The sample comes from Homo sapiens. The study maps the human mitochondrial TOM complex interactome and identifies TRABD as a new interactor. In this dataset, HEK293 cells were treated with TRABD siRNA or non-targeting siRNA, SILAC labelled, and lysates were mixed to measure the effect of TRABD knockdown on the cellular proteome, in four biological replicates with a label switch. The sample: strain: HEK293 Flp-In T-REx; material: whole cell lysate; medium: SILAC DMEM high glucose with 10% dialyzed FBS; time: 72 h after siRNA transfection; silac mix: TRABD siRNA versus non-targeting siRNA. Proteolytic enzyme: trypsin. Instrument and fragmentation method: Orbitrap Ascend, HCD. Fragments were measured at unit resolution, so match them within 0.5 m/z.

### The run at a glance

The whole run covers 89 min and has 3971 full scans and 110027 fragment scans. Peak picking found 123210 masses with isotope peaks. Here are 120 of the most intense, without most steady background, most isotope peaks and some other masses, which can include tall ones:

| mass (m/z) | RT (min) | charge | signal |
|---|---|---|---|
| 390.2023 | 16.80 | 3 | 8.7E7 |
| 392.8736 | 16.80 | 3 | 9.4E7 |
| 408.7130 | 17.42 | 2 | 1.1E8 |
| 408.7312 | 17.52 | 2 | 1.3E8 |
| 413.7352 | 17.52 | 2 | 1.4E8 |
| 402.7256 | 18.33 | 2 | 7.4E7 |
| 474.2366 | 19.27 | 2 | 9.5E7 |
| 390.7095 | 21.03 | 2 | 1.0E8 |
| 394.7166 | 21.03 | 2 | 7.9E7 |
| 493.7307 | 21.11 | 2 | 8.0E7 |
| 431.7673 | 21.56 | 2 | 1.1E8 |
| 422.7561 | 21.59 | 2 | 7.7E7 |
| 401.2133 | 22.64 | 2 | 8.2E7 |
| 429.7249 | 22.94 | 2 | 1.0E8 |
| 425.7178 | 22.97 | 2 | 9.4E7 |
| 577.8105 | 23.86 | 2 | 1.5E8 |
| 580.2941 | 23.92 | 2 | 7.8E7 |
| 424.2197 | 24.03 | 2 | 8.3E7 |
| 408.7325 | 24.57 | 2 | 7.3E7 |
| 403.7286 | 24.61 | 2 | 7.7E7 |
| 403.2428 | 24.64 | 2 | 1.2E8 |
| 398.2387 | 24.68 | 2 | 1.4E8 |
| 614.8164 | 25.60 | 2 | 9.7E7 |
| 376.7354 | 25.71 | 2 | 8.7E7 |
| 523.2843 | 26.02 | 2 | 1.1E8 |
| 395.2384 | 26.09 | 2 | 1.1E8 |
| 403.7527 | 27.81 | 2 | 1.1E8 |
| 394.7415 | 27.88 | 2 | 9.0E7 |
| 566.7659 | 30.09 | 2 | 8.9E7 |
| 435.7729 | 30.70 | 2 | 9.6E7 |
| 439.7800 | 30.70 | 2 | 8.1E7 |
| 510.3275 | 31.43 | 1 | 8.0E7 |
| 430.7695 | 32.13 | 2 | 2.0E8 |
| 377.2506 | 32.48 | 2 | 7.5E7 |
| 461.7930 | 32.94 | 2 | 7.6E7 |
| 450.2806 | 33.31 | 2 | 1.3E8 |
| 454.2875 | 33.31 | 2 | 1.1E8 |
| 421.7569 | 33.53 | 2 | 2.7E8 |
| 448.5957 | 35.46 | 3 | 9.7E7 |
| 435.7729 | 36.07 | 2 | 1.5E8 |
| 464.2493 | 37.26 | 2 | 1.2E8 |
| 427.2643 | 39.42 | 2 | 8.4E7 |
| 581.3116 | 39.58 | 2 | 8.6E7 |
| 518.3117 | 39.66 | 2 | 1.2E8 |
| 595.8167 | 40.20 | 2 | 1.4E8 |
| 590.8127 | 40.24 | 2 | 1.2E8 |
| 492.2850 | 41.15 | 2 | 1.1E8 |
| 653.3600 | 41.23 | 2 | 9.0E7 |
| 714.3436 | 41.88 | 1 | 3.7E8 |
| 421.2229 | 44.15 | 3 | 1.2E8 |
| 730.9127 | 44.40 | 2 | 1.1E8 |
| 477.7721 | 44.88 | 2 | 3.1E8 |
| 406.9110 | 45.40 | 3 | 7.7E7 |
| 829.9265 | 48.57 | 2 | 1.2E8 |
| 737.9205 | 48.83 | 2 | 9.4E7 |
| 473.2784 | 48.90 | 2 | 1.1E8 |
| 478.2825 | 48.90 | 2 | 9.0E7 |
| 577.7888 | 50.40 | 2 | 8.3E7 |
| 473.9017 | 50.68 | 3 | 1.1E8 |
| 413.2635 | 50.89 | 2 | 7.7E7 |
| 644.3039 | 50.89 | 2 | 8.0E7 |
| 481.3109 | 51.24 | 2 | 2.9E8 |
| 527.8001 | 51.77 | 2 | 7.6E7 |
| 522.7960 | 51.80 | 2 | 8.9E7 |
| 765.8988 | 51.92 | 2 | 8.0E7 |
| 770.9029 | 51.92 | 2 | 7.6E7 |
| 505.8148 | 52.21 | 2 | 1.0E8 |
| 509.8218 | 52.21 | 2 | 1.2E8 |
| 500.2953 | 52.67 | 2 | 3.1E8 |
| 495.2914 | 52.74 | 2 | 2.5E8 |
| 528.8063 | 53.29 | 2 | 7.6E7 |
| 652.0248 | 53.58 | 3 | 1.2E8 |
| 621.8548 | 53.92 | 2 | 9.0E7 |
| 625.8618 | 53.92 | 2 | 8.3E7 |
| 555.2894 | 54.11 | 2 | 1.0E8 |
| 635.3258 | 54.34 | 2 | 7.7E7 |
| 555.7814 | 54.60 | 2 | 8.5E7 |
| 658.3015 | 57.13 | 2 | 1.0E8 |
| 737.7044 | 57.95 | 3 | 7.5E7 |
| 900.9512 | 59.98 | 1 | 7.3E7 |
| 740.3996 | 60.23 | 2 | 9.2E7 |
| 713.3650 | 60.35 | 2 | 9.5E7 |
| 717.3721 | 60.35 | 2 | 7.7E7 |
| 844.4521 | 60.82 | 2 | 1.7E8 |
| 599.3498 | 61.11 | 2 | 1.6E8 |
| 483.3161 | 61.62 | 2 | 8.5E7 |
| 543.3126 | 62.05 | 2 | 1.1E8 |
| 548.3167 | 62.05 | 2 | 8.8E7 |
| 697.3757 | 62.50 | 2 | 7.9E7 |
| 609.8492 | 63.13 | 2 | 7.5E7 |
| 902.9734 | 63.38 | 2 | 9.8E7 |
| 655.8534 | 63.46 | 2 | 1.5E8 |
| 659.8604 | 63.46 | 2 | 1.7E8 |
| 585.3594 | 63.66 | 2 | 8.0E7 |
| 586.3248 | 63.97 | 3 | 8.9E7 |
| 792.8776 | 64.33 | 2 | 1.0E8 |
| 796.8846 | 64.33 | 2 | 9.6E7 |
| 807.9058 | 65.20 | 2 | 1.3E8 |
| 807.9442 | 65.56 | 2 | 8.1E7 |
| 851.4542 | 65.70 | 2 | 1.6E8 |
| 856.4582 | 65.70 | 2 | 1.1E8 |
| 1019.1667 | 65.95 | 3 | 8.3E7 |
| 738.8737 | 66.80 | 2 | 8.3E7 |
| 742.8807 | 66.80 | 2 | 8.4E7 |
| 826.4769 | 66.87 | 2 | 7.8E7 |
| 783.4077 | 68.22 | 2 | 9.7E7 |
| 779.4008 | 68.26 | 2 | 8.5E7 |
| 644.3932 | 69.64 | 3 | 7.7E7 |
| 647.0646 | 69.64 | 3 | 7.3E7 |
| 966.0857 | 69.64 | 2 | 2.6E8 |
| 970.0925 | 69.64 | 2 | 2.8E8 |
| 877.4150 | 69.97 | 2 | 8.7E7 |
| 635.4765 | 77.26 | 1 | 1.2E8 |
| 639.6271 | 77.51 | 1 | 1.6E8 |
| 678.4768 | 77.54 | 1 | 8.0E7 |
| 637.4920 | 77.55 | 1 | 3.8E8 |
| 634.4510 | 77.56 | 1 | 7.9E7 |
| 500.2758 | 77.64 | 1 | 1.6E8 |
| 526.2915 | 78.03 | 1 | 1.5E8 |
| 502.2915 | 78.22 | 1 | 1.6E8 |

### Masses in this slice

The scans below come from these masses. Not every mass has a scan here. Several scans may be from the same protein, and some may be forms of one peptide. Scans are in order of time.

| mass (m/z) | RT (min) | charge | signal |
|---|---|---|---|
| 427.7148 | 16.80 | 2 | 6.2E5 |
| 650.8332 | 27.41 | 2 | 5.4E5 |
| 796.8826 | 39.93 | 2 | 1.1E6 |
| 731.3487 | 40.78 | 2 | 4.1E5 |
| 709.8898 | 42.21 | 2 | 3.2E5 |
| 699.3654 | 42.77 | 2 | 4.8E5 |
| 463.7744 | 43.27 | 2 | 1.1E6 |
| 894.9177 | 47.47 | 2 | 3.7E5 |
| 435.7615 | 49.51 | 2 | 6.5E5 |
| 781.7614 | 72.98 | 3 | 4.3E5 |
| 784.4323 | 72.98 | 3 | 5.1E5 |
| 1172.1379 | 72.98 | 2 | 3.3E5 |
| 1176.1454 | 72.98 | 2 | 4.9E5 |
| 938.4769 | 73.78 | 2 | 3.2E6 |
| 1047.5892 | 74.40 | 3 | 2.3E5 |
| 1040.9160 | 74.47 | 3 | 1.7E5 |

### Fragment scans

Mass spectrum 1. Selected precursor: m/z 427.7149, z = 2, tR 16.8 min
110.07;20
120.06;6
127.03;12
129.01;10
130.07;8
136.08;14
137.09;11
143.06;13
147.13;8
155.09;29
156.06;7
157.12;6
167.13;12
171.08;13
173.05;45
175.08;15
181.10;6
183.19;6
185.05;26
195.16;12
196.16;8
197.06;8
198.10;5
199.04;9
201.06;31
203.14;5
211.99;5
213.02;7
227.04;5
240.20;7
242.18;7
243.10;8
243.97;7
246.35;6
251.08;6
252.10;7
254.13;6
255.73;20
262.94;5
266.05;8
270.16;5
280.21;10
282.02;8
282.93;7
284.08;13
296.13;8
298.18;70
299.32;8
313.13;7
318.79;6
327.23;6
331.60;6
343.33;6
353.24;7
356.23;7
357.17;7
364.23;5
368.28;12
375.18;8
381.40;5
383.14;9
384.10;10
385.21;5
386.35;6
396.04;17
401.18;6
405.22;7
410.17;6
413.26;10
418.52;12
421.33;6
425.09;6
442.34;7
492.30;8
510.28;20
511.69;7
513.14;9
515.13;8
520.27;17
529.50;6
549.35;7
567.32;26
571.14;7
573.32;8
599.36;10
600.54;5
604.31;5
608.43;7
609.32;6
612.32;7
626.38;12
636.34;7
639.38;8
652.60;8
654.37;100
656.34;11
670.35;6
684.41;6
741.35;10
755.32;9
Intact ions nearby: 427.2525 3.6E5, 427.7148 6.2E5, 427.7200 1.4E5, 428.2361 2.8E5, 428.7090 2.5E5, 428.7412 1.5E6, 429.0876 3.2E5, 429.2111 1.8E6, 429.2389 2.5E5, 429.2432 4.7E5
Labelled peaks:
mz,ion
167.13,y(1)-H2O
173.05,a(2)
185.05,y(1)
201.06,b(2)
255.73,y(4)²⁺
270.16,b(3)-H2O
280.21,y(2)-H2O
298.18,y(2)
413.26,y(3)
492.30,y(4)-H2O
510.28,y(4)
549.35,y(5)-H2O
567.32,y(5)
636.34,y(6)-H2O
654.37,y(6)
670.35,b(7)
Best hit: AESGPDLR(+10) [confident, 99%]
From: Desmoplakin (DSP, P15924)

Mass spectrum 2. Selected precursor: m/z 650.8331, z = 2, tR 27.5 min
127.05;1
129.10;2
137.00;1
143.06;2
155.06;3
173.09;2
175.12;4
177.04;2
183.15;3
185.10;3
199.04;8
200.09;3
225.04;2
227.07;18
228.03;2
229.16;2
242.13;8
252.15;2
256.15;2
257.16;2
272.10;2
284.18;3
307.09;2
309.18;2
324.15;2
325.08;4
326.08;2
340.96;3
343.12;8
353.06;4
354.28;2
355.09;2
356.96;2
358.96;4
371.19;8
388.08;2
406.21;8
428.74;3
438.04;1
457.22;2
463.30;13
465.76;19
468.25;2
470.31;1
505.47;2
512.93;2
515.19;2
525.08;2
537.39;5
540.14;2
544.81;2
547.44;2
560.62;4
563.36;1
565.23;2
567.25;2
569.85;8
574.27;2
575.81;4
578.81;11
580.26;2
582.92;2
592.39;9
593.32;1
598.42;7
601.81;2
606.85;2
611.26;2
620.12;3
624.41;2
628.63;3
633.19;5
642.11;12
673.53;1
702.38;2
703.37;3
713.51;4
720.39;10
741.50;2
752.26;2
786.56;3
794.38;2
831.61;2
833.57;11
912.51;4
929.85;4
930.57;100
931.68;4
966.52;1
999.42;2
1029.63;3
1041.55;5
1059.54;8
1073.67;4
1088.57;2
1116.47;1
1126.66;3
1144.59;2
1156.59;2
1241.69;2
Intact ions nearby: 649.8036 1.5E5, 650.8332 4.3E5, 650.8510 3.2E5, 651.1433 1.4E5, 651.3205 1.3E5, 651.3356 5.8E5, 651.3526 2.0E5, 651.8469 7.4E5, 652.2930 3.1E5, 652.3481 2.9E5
Labelled peaks:
mz,ion
155.06,y(1)
242.13,b(3)
309.18,y(3)
343.12,a(4)
371.19,b(4)
406.21,y(4)
463.30,y(5)
465.76,y(9)²⁺
468.25,b(5)
574.27,y(6)-H2O
578.81,y(11)²⁺
592.39,y(6)
593.32,y(6) iso1
642.11,precursor-H2O²⁺
703.37,y(7)-NH3
720.39,y(7)
833.57,y(8)
912.51,y(9)-H2O
930.57,y(9)
931.68,y(9) iso1
1041.55,y(10)-H2O
1059.54,y(10)
1156.59,y(11)
Best hit: SGPEPLQEGPGPK(+8) [confident, 99%]
From: Coronin-7 (CORO7, P57737)

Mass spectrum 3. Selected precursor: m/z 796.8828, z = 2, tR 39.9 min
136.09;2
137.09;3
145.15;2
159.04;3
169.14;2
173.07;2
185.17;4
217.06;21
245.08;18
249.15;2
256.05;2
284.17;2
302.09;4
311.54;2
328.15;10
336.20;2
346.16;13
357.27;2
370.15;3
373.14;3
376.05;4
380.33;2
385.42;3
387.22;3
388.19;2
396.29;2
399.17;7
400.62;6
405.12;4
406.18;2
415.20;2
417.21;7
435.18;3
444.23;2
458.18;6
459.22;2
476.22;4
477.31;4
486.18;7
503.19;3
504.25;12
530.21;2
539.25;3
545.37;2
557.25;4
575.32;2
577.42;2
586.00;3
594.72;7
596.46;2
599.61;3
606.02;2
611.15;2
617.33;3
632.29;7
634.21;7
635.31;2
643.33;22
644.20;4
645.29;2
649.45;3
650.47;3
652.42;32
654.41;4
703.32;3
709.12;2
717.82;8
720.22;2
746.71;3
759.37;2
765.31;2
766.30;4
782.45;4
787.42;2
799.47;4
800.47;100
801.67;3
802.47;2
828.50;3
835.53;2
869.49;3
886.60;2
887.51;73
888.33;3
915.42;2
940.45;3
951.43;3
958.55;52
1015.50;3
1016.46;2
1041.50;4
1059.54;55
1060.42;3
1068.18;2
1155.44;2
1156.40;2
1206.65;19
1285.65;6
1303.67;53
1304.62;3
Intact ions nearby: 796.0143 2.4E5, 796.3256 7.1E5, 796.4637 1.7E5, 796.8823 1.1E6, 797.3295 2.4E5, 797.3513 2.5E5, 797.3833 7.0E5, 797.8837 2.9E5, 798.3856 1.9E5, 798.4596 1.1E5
Labelled peaks:
mz,ion
159.04,b(2)
185.17,y(1)
357.27,y(3)
387.22,b(4)
444.23,y(9)²⁺
545.37,y(5)
617.33,b(6)-H2O
632.29,y(6)
643.33,y(13)-H2O²⁺
652.42,y(13)²⁺
703.32,y(7)
717.82,y(14)²⁺
782.45,y(8)-H2O
800.47,y(8)
869.49,y(9)-H2O
887.51,y(9)
888.33,y(9) iso1
940.45,y(10)-H2O
958.55,y(10)
1041.50,y(11)-H2O
1059.54,y(11)
1060.42,y(11) iso1
1206.65,y(12)
1285.65,y(13)-H2O
1303.67,y(13)
1304.62,y(13) iso1
Best hit: SAMPFTASPASSTTAR(+10) [confident, 99%]
From: PDZ and LIM domain protein 1 (PDLIM1, O00151)

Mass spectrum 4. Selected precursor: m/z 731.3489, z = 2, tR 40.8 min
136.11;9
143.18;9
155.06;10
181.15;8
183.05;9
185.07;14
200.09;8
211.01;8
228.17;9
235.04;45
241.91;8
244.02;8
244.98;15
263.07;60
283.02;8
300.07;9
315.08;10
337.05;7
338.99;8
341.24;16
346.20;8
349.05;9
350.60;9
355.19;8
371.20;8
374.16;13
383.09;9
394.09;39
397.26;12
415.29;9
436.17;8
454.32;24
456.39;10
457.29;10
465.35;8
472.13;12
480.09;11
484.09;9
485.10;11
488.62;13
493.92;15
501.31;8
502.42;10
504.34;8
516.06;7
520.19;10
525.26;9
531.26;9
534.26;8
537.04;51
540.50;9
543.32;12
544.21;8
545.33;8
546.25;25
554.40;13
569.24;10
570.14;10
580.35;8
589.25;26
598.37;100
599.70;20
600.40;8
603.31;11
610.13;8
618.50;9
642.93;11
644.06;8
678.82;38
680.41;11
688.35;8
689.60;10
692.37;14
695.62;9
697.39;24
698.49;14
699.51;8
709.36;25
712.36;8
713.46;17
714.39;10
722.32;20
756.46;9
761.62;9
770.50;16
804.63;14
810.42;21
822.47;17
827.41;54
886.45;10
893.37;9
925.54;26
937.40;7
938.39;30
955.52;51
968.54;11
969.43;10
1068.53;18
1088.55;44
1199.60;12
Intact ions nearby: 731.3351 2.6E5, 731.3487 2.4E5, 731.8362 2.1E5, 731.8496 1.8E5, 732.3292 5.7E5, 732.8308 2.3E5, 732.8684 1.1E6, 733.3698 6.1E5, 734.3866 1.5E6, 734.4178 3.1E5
Labelled peaks:
mz,ion
136.11,imm Y
155.06,y(1)
228.17,b(3)-H2O
346.20,a(4)
374.16,b(4)
436.17,y(4)-H2O
454.32,y(4)
520.19,b(5)-NH3
569.24,y(5)
697.39,y(6)
698.49,y(6) iso1
722.32,precursor-H2O²⁺
810.42,y(7)
893.37,b(8)
925.54,y(8)
1088.55,y(9)
1199.60,y(10)-NH3
Best hit: TGSQYDIQDAIDK(+8) [confident, 99%]
From: Desmoplakin (DSP, P15924)

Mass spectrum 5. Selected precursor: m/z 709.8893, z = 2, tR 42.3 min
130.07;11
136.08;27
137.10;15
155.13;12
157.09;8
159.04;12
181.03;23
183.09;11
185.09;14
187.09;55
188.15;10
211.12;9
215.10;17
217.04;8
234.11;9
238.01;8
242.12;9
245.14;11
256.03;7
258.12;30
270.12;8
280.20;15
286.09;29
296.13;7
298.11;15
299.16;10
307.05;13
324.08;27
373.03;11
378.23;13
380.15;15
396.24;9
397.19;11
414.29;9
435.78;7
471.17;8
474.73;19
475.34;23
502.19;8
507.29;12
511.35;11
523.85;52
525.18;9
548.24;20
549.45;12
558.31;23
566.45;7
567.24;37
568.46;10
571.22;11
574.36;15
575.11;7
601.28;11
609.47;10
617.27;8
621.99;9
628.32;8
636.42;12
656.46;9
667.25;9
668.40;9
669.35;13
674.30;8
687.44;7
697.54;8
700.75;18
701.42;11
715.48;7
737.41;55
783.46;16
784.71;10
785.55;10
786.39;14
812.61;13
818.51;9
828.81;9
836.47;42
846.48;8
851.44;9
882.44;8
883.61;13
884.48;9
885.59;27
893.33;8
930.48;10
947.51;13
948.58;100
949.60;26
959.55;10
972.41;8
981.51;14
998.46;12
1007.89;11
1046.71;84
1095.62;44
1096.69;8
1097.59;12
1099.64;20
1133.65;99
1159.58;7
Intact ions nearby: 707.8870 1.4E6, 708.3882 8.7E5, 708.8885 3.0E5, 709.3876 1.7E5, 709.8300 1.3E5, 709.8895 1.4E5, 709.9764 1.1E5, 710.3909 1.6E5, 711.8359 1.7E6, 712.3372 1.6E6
Labelled peaks:
mz,ion
159.04,imm W
185.09,y(1)
258.12,a(2)
286.09,b(2)
378.23,y(3)
475.34,y(8)²⁺
507.29,y(4)
523.85,y(9)²⁺
567.24,y(10)²⁺
636.42,y(5)
737.41,y(6)
783.46,b(7)
818.51,y(7)-H2O
836.47,y(7)
949.60,y(8)
1046.71,y(9)
1133.65,y(10)
Best hit: VWSPLVTEEGK(+8)R(+10) [confident, 99%]
From: PDZ and LIM domain protein 1 (PDLIM1, O00151)

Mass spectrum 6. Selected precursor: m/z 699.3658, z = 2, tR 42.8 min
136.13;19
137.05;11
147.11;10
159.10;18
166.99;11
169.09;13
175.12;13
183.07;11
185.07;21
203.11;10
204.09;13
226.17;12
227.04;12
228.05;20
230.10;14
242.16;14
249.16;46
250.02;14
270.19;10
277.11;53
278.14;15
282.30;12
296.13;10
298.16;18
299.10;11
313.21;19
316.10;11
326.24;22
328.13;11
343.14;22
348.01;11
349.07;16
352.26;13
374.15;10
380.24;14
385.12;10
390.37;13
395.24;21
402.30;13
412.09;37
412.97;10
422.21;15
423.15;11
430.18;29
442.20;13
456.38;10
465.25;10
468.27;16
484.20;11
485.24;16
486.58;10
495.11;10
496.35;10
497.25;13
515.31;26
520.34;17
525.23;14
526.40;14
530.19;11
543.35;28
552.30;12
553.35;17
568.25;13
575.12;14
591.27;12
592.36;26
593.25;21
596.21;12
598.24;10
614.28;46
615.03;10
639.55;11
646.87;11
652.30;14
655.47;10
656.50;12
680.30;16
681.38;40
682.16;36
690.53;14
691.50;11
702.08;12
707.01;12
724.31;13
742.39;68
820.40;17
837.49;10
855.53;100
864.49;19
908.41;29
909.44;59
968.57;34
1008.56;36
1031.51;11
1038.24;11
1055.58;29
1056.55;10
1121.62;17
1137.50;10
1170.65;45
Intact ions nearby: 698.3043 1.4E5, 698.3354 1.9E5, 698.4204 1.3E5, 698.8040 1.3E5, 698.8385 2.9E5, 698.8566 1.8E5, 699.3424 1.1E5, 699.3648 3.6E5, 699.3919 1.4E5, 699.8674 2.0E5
Labelled peaks:
mz,ion
185.07,y(1)
228.05,b(2)
313.21,y(2)
326.24,b(3)-NH3
343.14,b(3)
402.30,a(4)
412.09,b(4)-H2O
412.97,b(4)-H2O iso1
430.18,b(4)
442.20,y(3)
515.31,a(5)
525.23,b(5)-H2O or y(4)-H2O
543.35,y(4) or b(5)
614.28,y(5)
656.50,b(6)
690.53,precursor-H2O²⁺
742.39,y(6)
837.49,b(8)-H2O or y(7)-H2O
855.53,y(7)
968.57,y(8)
1055.58,y(9)
1056.55,y(9) iso1
1170.65,y(10)
Best hit: LNDSILQATEQR(+10) [confident, 99%]
From: Desmoplakin (DSP, P15924)

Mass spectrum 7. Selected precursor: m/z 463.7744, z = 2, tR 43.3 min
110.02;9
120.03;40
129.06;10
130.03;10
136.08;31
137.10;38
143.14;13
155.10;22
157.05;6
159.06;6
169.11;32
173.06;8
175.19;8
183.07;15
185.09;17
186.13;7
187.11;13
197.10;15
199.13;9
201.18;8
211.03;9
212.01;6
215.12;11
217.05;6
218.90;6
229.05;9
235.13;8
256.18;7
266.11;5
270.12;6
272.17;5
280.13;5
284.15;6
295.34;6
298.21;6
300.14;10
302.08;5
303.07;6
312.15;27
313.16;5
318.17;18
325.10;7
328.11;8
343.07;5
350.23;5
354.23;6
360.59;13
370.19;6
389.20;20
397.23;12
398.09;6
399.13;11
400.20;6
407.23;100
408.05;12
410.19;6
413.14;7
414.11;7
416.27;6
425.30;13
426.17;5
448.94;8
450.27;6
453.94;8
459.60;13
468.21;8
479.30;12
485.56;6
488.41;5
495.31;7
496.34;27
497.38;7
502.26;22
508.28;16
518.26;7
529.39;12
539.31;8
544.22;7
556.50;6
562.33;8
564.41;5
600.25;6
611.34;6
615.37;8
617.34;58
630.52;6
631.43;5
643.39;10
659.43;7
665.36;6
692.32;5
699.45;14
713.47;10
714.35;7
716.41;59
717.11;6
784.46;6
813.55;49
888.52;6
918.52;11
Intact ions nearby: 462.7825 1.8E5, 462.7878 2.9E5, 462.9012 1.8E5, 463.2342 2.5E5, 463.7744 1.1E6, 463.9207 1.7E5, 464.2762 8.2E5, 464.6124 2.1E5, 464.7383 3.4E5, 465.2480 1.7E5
Labelled peaks:
mz,ion
136.08,imm Y
137.10,y(1)-H2O
155.10,y(1)
183.07,a(2)
211.03,b(2)
300.14,y(2)-H2O
318.17,y(2)
389.20,y(3)
397.23,a(4)
407.23,y(7)²⁺ or b(4)-H2O
425.30,b(4)
426.17,b(4) iso1
502.26,y(4)
600.25,y(5)-NH3
617.34,y(5)
716.41,y(6)
813.55,y(7)
Best hit: LPVDIAYK(+8) [confident, 99%]
From: Desmoplakin (DSP, P15924)

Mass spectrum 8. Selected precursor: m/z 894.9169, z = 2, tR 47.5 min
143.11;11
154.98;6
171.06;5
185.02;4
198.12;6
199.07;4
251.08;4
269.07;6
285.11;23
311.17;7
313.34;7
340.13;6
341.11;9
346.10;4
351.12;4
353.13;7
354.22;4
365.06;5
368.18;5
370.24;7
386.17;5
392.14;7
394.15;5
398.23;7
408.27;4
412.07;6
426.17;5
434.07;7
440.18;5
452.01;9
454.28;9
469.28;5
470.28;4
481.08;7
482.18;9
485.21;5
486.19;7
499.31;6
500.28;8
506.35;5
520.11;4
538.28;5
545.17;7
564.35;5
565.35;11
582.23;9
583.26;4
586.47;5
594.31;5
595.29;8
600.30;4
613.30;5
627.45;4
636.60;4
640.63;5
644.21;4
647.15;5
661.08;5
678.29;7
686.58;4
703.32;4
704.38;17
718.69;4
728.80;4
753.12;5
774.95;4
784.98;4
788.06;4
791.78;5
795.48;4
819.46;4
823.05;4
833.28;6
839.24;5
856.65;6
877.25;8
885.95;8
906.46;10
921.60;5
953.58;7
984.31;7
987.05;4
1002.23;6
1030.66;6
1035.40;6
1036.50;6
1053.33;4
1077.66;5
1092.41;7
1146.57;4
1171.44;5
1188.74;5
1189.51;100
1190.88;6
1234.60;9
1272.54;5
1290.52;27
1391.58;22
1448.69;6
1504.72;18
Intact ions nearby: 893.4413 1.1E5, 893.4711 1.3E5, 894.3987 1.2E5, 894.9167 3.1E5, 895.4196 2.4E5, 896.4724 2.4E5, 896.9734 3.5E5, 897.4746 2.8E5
Labelled peaks:
mz,ion
143.11,a(2)
171.06,b(2)
269.07,y(2)
285.11,b(3)
340.13,y(3)
370.24,a(4)
398.23,b(4)
482.18,y(4)-H2O or b(5)-NH3
499.31,b(5)
500.28,y(4)
582.23,b(6)-H2O
595.29,y(11)²⁺
600.30,b(6)
704.38,y(6)
819.46,y(7)
906.46,y(8)
1035.40,y(9)
1092.41,y(10)
1171.44,y(11)-H2O
1189.51,y(11)
1290.52,y(12)
1391.58,y(13)
1504.72,y(14)
Best hit: GLNLTTPGESDGFC(cam)ANK(+8) [confident, 99%]
From: Coronin-7 (CORO7, P57737)

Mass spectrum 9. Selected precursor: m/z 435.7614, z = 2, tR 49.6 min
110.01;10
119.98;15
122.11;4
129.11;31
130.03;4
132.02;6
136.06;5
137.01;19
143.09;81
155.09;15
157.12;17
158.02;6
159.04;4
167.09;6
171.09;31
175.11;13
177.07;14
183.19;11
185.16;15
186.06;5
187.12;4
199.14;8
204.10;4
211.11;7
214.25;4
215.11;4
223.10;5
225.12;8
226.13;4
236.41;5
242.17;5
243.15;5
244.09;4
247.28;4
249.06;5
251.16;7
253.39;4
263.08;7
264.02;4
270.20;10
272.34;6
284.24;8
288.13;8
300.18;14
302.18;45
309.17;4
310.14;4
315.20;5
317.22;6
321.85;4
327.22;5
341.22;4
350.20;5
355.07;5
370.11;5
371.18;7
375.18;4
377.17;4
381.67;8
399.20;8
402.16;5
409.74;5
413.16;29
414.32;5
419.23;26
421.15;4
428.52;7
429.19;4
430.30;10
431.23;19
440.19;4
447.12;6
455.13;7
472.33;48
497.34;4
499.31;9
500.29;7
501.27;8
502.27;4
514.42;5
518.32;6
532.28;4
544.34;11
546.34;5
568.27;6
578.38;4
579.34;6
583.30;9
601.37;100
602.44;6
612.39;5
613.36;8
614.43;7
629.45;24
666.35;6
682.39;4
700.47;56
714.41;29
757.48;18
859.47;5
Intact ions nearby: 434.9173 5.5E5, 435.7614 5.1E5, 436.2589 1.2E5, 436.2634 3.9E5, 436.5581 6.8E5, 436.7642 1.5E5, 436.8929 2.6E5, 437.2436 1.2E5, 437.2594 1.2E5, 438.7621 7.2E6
Labelled peaks:
mz,ion
119.98,imm F
143.09,a(2)
155.09,y(1)
171.09,b(2)
242.17,a(3)
270.20,b(3)
302.18,y(2)
309.17,b(4)-H2O
327.22,b(4)
413.16,y(3)-H2O
414.32,y(3)-H2O iso1
431.23,y(3)
544.34,y(4)
583.30,y(5)-H2O
601.37,y(5)
602.44,y(5) iso1
682.39,y(6)-H2O
700.47,y(6)
Best hit: GLVGIEFK(+8) [confident, 99%]
From: Desmoplakin (DSP, P15924)

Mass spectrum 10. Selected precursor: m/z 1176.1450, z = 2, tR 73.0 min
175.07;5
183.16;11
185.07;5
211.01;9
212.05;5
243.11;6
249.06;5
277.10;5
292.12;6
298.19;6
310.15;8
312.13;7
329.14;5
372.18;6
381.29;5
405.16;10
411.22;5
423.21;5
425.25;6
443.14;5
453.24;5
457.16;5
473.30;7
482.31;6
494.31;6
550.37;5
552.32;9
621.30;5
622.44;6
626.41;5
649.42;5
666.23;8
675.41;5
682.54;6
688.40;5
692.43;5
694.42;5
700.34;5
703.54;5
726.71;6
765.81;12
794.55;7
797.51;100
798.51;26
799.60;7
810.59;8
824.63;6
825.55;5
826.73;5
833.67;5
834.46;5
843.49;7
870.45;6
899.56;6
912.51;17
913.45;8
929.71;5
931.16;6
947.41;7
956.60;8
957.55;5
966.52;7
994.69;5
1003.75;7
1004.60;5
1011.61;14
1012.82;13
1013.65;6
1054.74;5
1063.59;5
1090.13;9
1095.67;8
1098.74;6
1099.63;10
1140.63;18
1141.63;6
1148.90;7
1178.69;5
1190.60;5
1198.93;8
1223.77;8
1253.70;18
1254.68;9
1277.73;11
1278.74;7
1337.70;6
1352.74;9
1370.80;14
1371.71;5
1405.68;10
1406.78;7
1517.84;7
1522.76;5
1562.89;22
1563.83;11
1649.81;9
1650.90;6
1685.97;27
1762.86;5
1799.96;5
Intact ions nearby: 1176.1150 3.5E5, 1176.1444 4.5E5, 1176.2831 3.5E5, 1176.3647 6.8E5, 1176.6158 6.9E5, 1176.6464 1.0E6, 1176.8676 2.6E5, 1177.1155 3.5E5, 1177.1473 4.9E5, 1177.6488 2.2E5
Labelled peaks:
mz,ion
249.06,a(2)
277.10,b(2)
381.29,y(3)
405.16,b(3)
494.31,y(4)
552.32,b(4)
622.44,y(5)
649.42,b(5)-NH3
666.23,b(5)
675.41,y(6)-H2O
794.55,y(7)
843.49,y(15)²⁺
994.69,y(9)
1095.67,y(10)
1223.77,y(11)
1352.74,y(12)-H2O
1370.80,y(12)
1371.71,y(12) iso1
1517.84,y(13)
1685.97,y(15)
1799.96,y(16)
Best hit: LYQFNPAFFQTTVTAQILLK(+8) [probable, 90%]
From: Eukaryotic translation initiation factor 3 subunit K (EIF3K, Q9UBQ5)

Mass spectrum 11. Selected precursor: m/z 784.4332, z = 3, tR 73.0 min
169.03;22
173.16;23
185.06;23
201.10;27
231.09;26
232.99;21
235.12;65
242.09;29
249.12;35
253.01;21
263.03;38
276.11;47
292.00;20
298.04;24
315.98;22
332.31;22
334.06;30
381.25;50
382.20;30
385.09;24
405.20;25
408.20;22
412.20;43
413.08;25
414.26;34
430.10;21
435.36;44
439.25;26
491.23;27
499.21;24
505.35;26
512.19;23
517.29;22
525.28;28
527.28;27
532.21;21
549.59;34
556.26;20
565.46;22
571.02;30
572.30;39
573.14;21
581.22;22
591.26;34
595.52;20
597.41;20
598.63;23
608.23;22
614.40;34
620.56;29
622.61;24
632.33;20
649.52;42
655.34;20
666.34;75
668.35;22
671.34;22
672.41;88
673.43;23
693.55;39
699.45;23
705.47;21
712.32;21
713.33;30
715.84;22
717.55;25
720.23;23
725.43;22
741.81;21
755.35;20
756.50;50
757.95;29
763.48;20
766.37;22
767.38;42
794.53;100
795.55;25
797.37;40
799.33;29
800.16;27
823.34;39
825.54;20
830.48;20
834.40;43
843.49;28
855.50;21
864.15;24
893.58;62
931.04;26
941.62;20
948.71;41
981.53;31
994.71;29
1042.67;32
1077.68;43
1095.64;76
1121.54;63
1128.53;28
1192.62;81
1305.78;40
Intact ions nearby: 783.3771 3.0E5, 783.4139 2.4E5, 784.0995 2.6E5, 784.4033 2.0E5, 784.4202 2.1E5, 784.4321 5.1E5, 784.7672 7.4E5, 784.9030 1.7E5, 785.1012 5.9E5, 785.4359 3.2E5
The same neutral mass as scan 10, at another charge and at about the same time. The peaks in common include that scan's b(3), b(5), y(3), y(7), y(9), y(10) and y(15)²⁺.
Labelled peaks:
mz,ion
249.12,a(2)
381.25,y(3)
405.20,b(3)
666.34,b(5)
693.55,y(6)
763.48,b(6)
794.53,y(7)
795.55,y(7) iso1
834.40,b(7)
843.49,y(15)²⁺
893.58,y(8)
981.53,b(8)
994.71,y(9)
1042.67,b(18)²⁺
1095.64,y(10)
1128.53,b(9)
Best hit: LYQFNPAFFQTTVTAQILLK(+8) [confident, 99%]
From: Eukaryotic translation initiation factor 3 subunit K (EIF3K, Q9UBQ5)

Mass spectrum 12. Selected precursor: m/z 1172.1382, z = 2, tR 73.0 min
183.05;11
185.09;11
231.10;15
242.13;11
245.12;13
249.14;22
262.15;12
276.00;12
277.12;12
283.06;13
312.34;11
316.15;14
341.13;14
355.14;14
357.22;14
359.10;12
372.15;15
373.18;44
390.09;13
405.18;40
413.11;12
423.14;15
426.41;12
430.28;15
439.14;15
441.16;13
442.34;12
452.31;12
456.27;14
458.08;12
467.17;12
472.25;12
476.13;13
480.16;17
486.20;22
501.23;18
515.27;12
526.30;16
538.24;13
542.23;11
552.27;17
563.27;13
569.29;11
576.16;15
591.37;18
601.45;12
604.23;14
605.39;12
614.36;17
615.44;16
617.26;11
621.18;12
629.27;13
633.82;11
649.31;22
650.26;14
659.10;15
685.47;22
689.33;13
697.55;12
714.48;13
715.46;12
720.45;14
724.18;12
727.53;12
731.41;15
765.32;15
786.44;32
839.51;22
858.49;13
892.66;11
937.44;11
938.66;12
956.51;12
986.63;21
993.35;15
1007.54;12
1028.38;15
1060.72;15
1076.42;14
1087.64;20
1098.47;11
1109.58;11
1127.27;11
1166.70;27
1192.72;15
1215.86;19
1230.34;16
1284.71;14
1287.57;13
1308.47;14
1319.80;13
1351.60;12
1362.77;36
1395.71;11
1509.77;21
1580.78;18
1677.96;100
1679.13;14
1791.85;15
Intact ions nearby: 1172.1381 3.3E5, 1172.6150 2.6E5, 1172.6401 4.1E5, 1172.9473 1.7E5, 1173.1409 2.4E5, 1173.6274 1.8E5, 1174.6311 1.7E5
Relative to scan 10, this peptide measures about 8.01 Da lighter. Recurring here: that scan's b(2), b(3) and b(4). Moved by the same mass: that scan's y(3) to 373.18, y(4) to 486.20, y(5) to 614.36, y(7) to 786.44, y(9) to 986.63.
Labelled peaks:
mz,ion
242.13,y(2)-H2O
249.14,a(2)
277.12,b(2)
373.18,y(3)
405.18,b(3)
486.20,y(4)
552.27,b(4)
614.36,y(5)
649.31,b(5)-NH3
685.47,y(6)
786.44,y(7)
839.51,y(15)²⁺
986.63,y(9)
1087.64,y(10)
1362.77,y(12)
1509.77,y(13)
1580.78,y(14)
1677.96,y(15)
1679.13,y(15) iso1
1791.85,y(16)
Best hit: LYQFNPAFFQTTVTAQILLK [confident, 99%]
From: Eukaryotic translation initiation factor 3 subunit K (EIF3K, Q9UBQ5)

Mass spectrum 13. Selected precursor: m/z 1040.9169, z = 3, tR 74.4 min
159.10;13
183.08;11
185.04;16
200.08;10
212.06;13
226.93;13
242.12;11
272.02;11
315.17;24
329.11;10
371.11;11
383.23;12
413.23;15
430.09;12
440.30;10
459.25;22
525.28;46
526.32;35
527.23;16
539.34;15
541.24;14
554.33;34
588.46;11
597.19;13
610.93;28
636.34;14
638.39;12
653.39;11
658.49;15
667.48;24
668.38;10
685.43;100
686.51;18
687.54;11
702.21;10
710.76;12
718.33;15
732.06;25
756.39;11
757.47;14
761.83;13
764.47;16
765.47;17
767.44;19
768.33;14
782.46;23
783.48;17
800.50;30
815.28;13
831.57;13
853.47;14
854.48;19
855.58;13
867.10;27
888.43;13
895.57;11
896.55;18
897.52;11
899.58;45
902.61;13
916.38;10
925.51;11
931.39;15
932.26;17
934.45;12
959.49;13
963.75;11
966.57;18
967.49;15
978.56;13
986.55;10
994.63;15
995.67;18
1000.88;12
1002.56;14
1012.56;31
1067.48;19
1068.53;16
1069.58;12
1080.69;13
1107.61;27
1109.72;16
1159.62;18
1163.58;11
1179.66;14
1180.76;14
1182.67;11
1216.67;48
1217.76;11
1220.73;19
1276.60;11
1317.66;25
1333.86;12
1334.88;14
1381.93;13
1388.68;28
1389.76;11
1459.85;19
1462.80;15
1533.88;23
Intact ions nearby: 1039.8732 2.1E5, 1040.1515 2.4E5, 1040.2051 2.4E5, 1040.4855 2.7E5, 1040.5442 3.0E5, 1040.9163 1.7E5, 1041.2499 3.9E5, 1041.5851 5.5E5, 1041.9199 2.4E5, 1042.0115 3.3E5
Labelled peaks:
mz,ion
383.23,b(4)
539.34,b(5)
554.33,b(11)²⁺
588.46,y(5)
610.93,b(12)²⁺
636.34,b(6)
667.48,b(13)²⁺ or y(6)-H2O
685.43,y(6)
686.51,y(6) iso1
732.06,b(14)²⁺
767.44,b(15)²⁺
782.46,y(7)-H2O
800.50,y(7)
831.57,b(16)²⁺
867.10,b(17)²⁺
899.58,y(8)
902.61,b(18)²⁺
978.56,b(10)
1012.56,y(9)
1107.61,b(11)
1159.62,y(10)
1216.67,y(11)
1217.76,y(11) iso1
1220.73,b(12)
1317.66,y(12)
1333.86,b(13)
1388.68,y(13)
1389.76,y(13) iso1
1459.85,y(14)
1462.80,b(14)
1533.88,b(15)
Best hit: IGLVRPGTALELLEAQAATGFIVDPVSNLR [confident, 99%]
From: Desmoplakin (DSP, P15924)

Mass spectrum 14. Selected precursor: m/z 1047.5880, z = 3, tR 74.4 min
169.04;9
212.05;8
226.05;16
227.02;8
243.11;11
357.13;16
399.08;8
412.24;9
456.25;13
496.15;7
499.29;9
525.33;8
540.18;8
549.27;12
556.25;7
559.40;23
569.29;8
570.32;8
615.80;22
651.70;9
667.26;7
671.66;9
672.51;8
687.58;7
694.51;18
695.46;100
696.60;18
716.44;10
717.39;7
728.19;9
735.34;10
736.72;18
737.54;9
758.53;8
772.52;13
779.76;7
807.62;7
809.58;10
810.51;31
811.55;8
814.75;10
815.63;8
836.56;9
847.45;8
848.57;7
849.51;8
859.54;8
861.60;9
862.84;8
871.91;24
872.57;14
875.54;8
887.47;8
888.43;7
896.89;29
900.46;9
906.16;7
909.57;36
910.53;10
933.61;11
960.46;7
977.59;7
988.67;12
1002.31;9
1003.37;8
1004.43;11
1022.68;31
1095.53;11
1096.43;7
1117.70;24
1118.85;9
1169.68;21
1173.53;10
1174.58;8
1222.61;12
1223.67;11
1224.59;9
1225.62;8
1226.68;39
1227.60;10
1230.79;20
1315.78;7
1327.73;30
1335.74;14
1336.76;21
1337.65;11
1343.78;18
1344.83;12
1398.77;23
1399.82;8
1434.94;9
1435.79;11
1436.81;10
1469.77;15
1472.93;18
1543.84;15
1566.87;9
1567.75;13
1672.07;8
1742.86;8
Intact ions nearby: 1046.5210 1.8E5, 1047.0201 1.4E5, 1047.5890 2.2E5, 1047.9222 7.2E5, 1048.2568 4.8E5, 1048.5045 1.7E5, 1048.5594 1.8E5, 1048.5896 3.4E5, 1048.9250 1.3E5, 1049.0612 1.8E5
Labelled peaks:
mz,ion
412.24,y(3)
499.29,y(4)
549.27,b(5)
559.40,b(11)²⁺
695.46,y(6)
696.60,y(6) iso1
772.52,b(15)²⁺
810.51,y(7)
811.55,y(7) iso1
836.56,b(16)²⁺
871.91,b(17)²⁺
875.54,b(9)
909.57,y(8)
910.53,y(8) iso1
977.59,b(20)-H2O²⁺
988.67,b(10)
1022.68,y(9)
1117.70,b(11)
1118.85,b(11) iso1
1169.68,y(10)
1226.68,y(11)
1227.60,y(11) iso1
1230.79,b(12)
1315.78,a(13)
1327.73,y(12)
1343.78,b(13)
1344.83,b(13) iso1
1398.77,y(13)
1399.82,y(13) iso1
1469.77,y(14)
1472.93,b(14)
1543.84,b(15)
1672.07,b(16)
Best hit: IGLVR(+10)PGTALELLEAQAATGFIVDPVSNLR(+10) [confident, 99%]
From: Desmoplakin (DSP, P15924)

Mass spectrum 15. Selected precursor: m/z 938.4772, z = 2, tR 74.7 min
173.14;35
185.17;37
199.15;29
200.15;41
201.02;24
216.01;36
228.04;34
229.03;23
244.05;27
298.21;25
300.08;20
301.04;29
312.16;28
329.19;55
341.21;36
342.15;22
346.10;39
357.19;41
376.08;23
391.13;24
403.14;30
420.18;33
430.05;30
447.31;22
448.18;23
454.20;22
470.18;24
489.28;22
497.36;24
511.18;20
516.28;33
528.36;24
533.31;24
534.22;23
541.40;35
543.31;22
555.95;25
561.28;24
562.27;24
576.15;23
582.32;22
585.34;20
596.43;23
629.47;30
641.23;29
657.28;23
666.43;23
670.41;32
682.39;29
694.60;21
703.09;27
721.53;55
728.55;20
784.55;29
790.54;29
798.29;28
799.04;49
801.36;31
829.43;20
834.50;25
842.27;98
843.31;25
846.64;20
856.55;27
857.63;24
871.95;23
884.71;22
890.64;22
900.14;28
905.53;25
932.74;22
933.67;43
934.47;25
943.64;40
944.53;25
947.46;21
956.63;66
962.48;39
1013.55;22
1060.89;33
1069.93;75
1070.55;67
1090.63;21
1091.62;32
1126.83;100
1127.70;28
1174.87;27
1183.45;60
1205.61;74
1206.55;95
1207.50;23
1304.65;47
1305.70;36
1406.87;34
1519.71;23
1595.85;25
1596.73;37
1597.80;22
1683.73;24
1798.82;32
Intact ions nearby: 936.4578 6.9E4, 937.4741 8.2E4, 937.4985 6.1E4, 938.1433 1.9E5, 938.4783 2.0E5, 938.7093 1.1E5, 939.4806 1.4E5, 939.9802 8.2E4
Labelled peaks:
mz,ion
216.01,a(1)
244.05,b(1)
329.19,a(2)
357.19,b(2)
470.18,b(3)
541.40,b(4)
670.41,b(5)
790.54,y(7)
801.36,b(6)
905.53,y(8)
962.48,y(9)
1206.55,y(11)
1207.50,y(11) iso1
1406.87,y(13)
1519.71,y(14)
Best hit: (cam)-WLLAEMLGDLSDSQLK [possible, 40%]
From: Eukaryotic translation initiation factor 3 subunit K (EIF3K, Q9UBQ5), if the peptide is right

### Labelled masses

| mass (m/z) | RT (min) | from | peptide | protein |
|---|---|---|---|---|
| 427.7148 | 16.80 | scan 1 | AESGPDLR(+10) | DSP |
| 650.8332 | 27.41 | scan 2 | SGPEPLQEGPGPK(+8) | CORO7 |
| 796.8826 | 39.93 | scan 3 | SAMPFTASPASSTTAR(+10) | PDLIM1 |
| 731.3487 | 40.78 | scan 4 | TGSQYDIQDAIDK(+8) | DSP |
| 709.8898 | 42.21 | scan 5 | VWSPLVTEEGK(+8)R(+10) | PDLIM1 |
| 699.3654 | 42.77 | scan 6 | LNDSILQATEQR(+10) | DSP |
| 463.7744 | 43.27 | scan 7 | LPVDIAYK(+8) | DSP |
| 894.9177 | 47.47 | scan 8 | GLNLTTPGESDGFC(cam)ANK(+8) | CORO7 |
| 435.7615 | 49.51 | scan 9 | GLVGIEFK(+8) | DSP |
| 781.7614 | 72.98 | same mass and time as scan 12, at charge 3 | LYQFNPAFFQTTVTAQILLK | EIF3K |
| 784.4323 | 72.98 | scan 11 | LYQFNPAFFQTTVTAQILLK(+8) | EIF3K |
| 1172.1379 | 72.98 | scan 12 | LYQFNPAFFQTTVTAQILLK | EIF3K |
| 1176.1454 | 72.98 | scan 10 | LYQFNPAFFQTTVTAQILLK(+8) | EIF3K |
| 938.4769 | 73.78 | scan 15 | (cam)-WLLAEMLGDLSDSQLK (only a guess) | EIF3K, if the peptide is right |
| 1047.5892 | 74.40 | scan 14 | IGLVR(+10)PGTALELLEAQAATGFIVDPVSNLR(+10) | DSP |
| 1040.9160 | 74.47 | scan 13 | IGLVRPGTALELLEAQAATGFIVDPVSNLR | DSP |

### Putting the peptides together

- Scans 1, 4, 6, 7, 9, 13 and 14: 6 peptides of Desmoplakin (DSP, P15924). These scans cover residues 20-27, 1256-1267, 2280-2309, 2319-2326, 2386-2393 and 2524-2536 of its 2871 residues.
- Scans 2 and 8: 2 peptides of Coronin-7 (CORO7, P57737). These scans cover residues 492-508 and 668-680 of its 925 residues.
- Scans 3 and 5: 2 peptides of PDZ and LIM domain protein 1 (PDLIM1, O00151). These scans cover residues 88-99 and 123-138 of its 329 residues.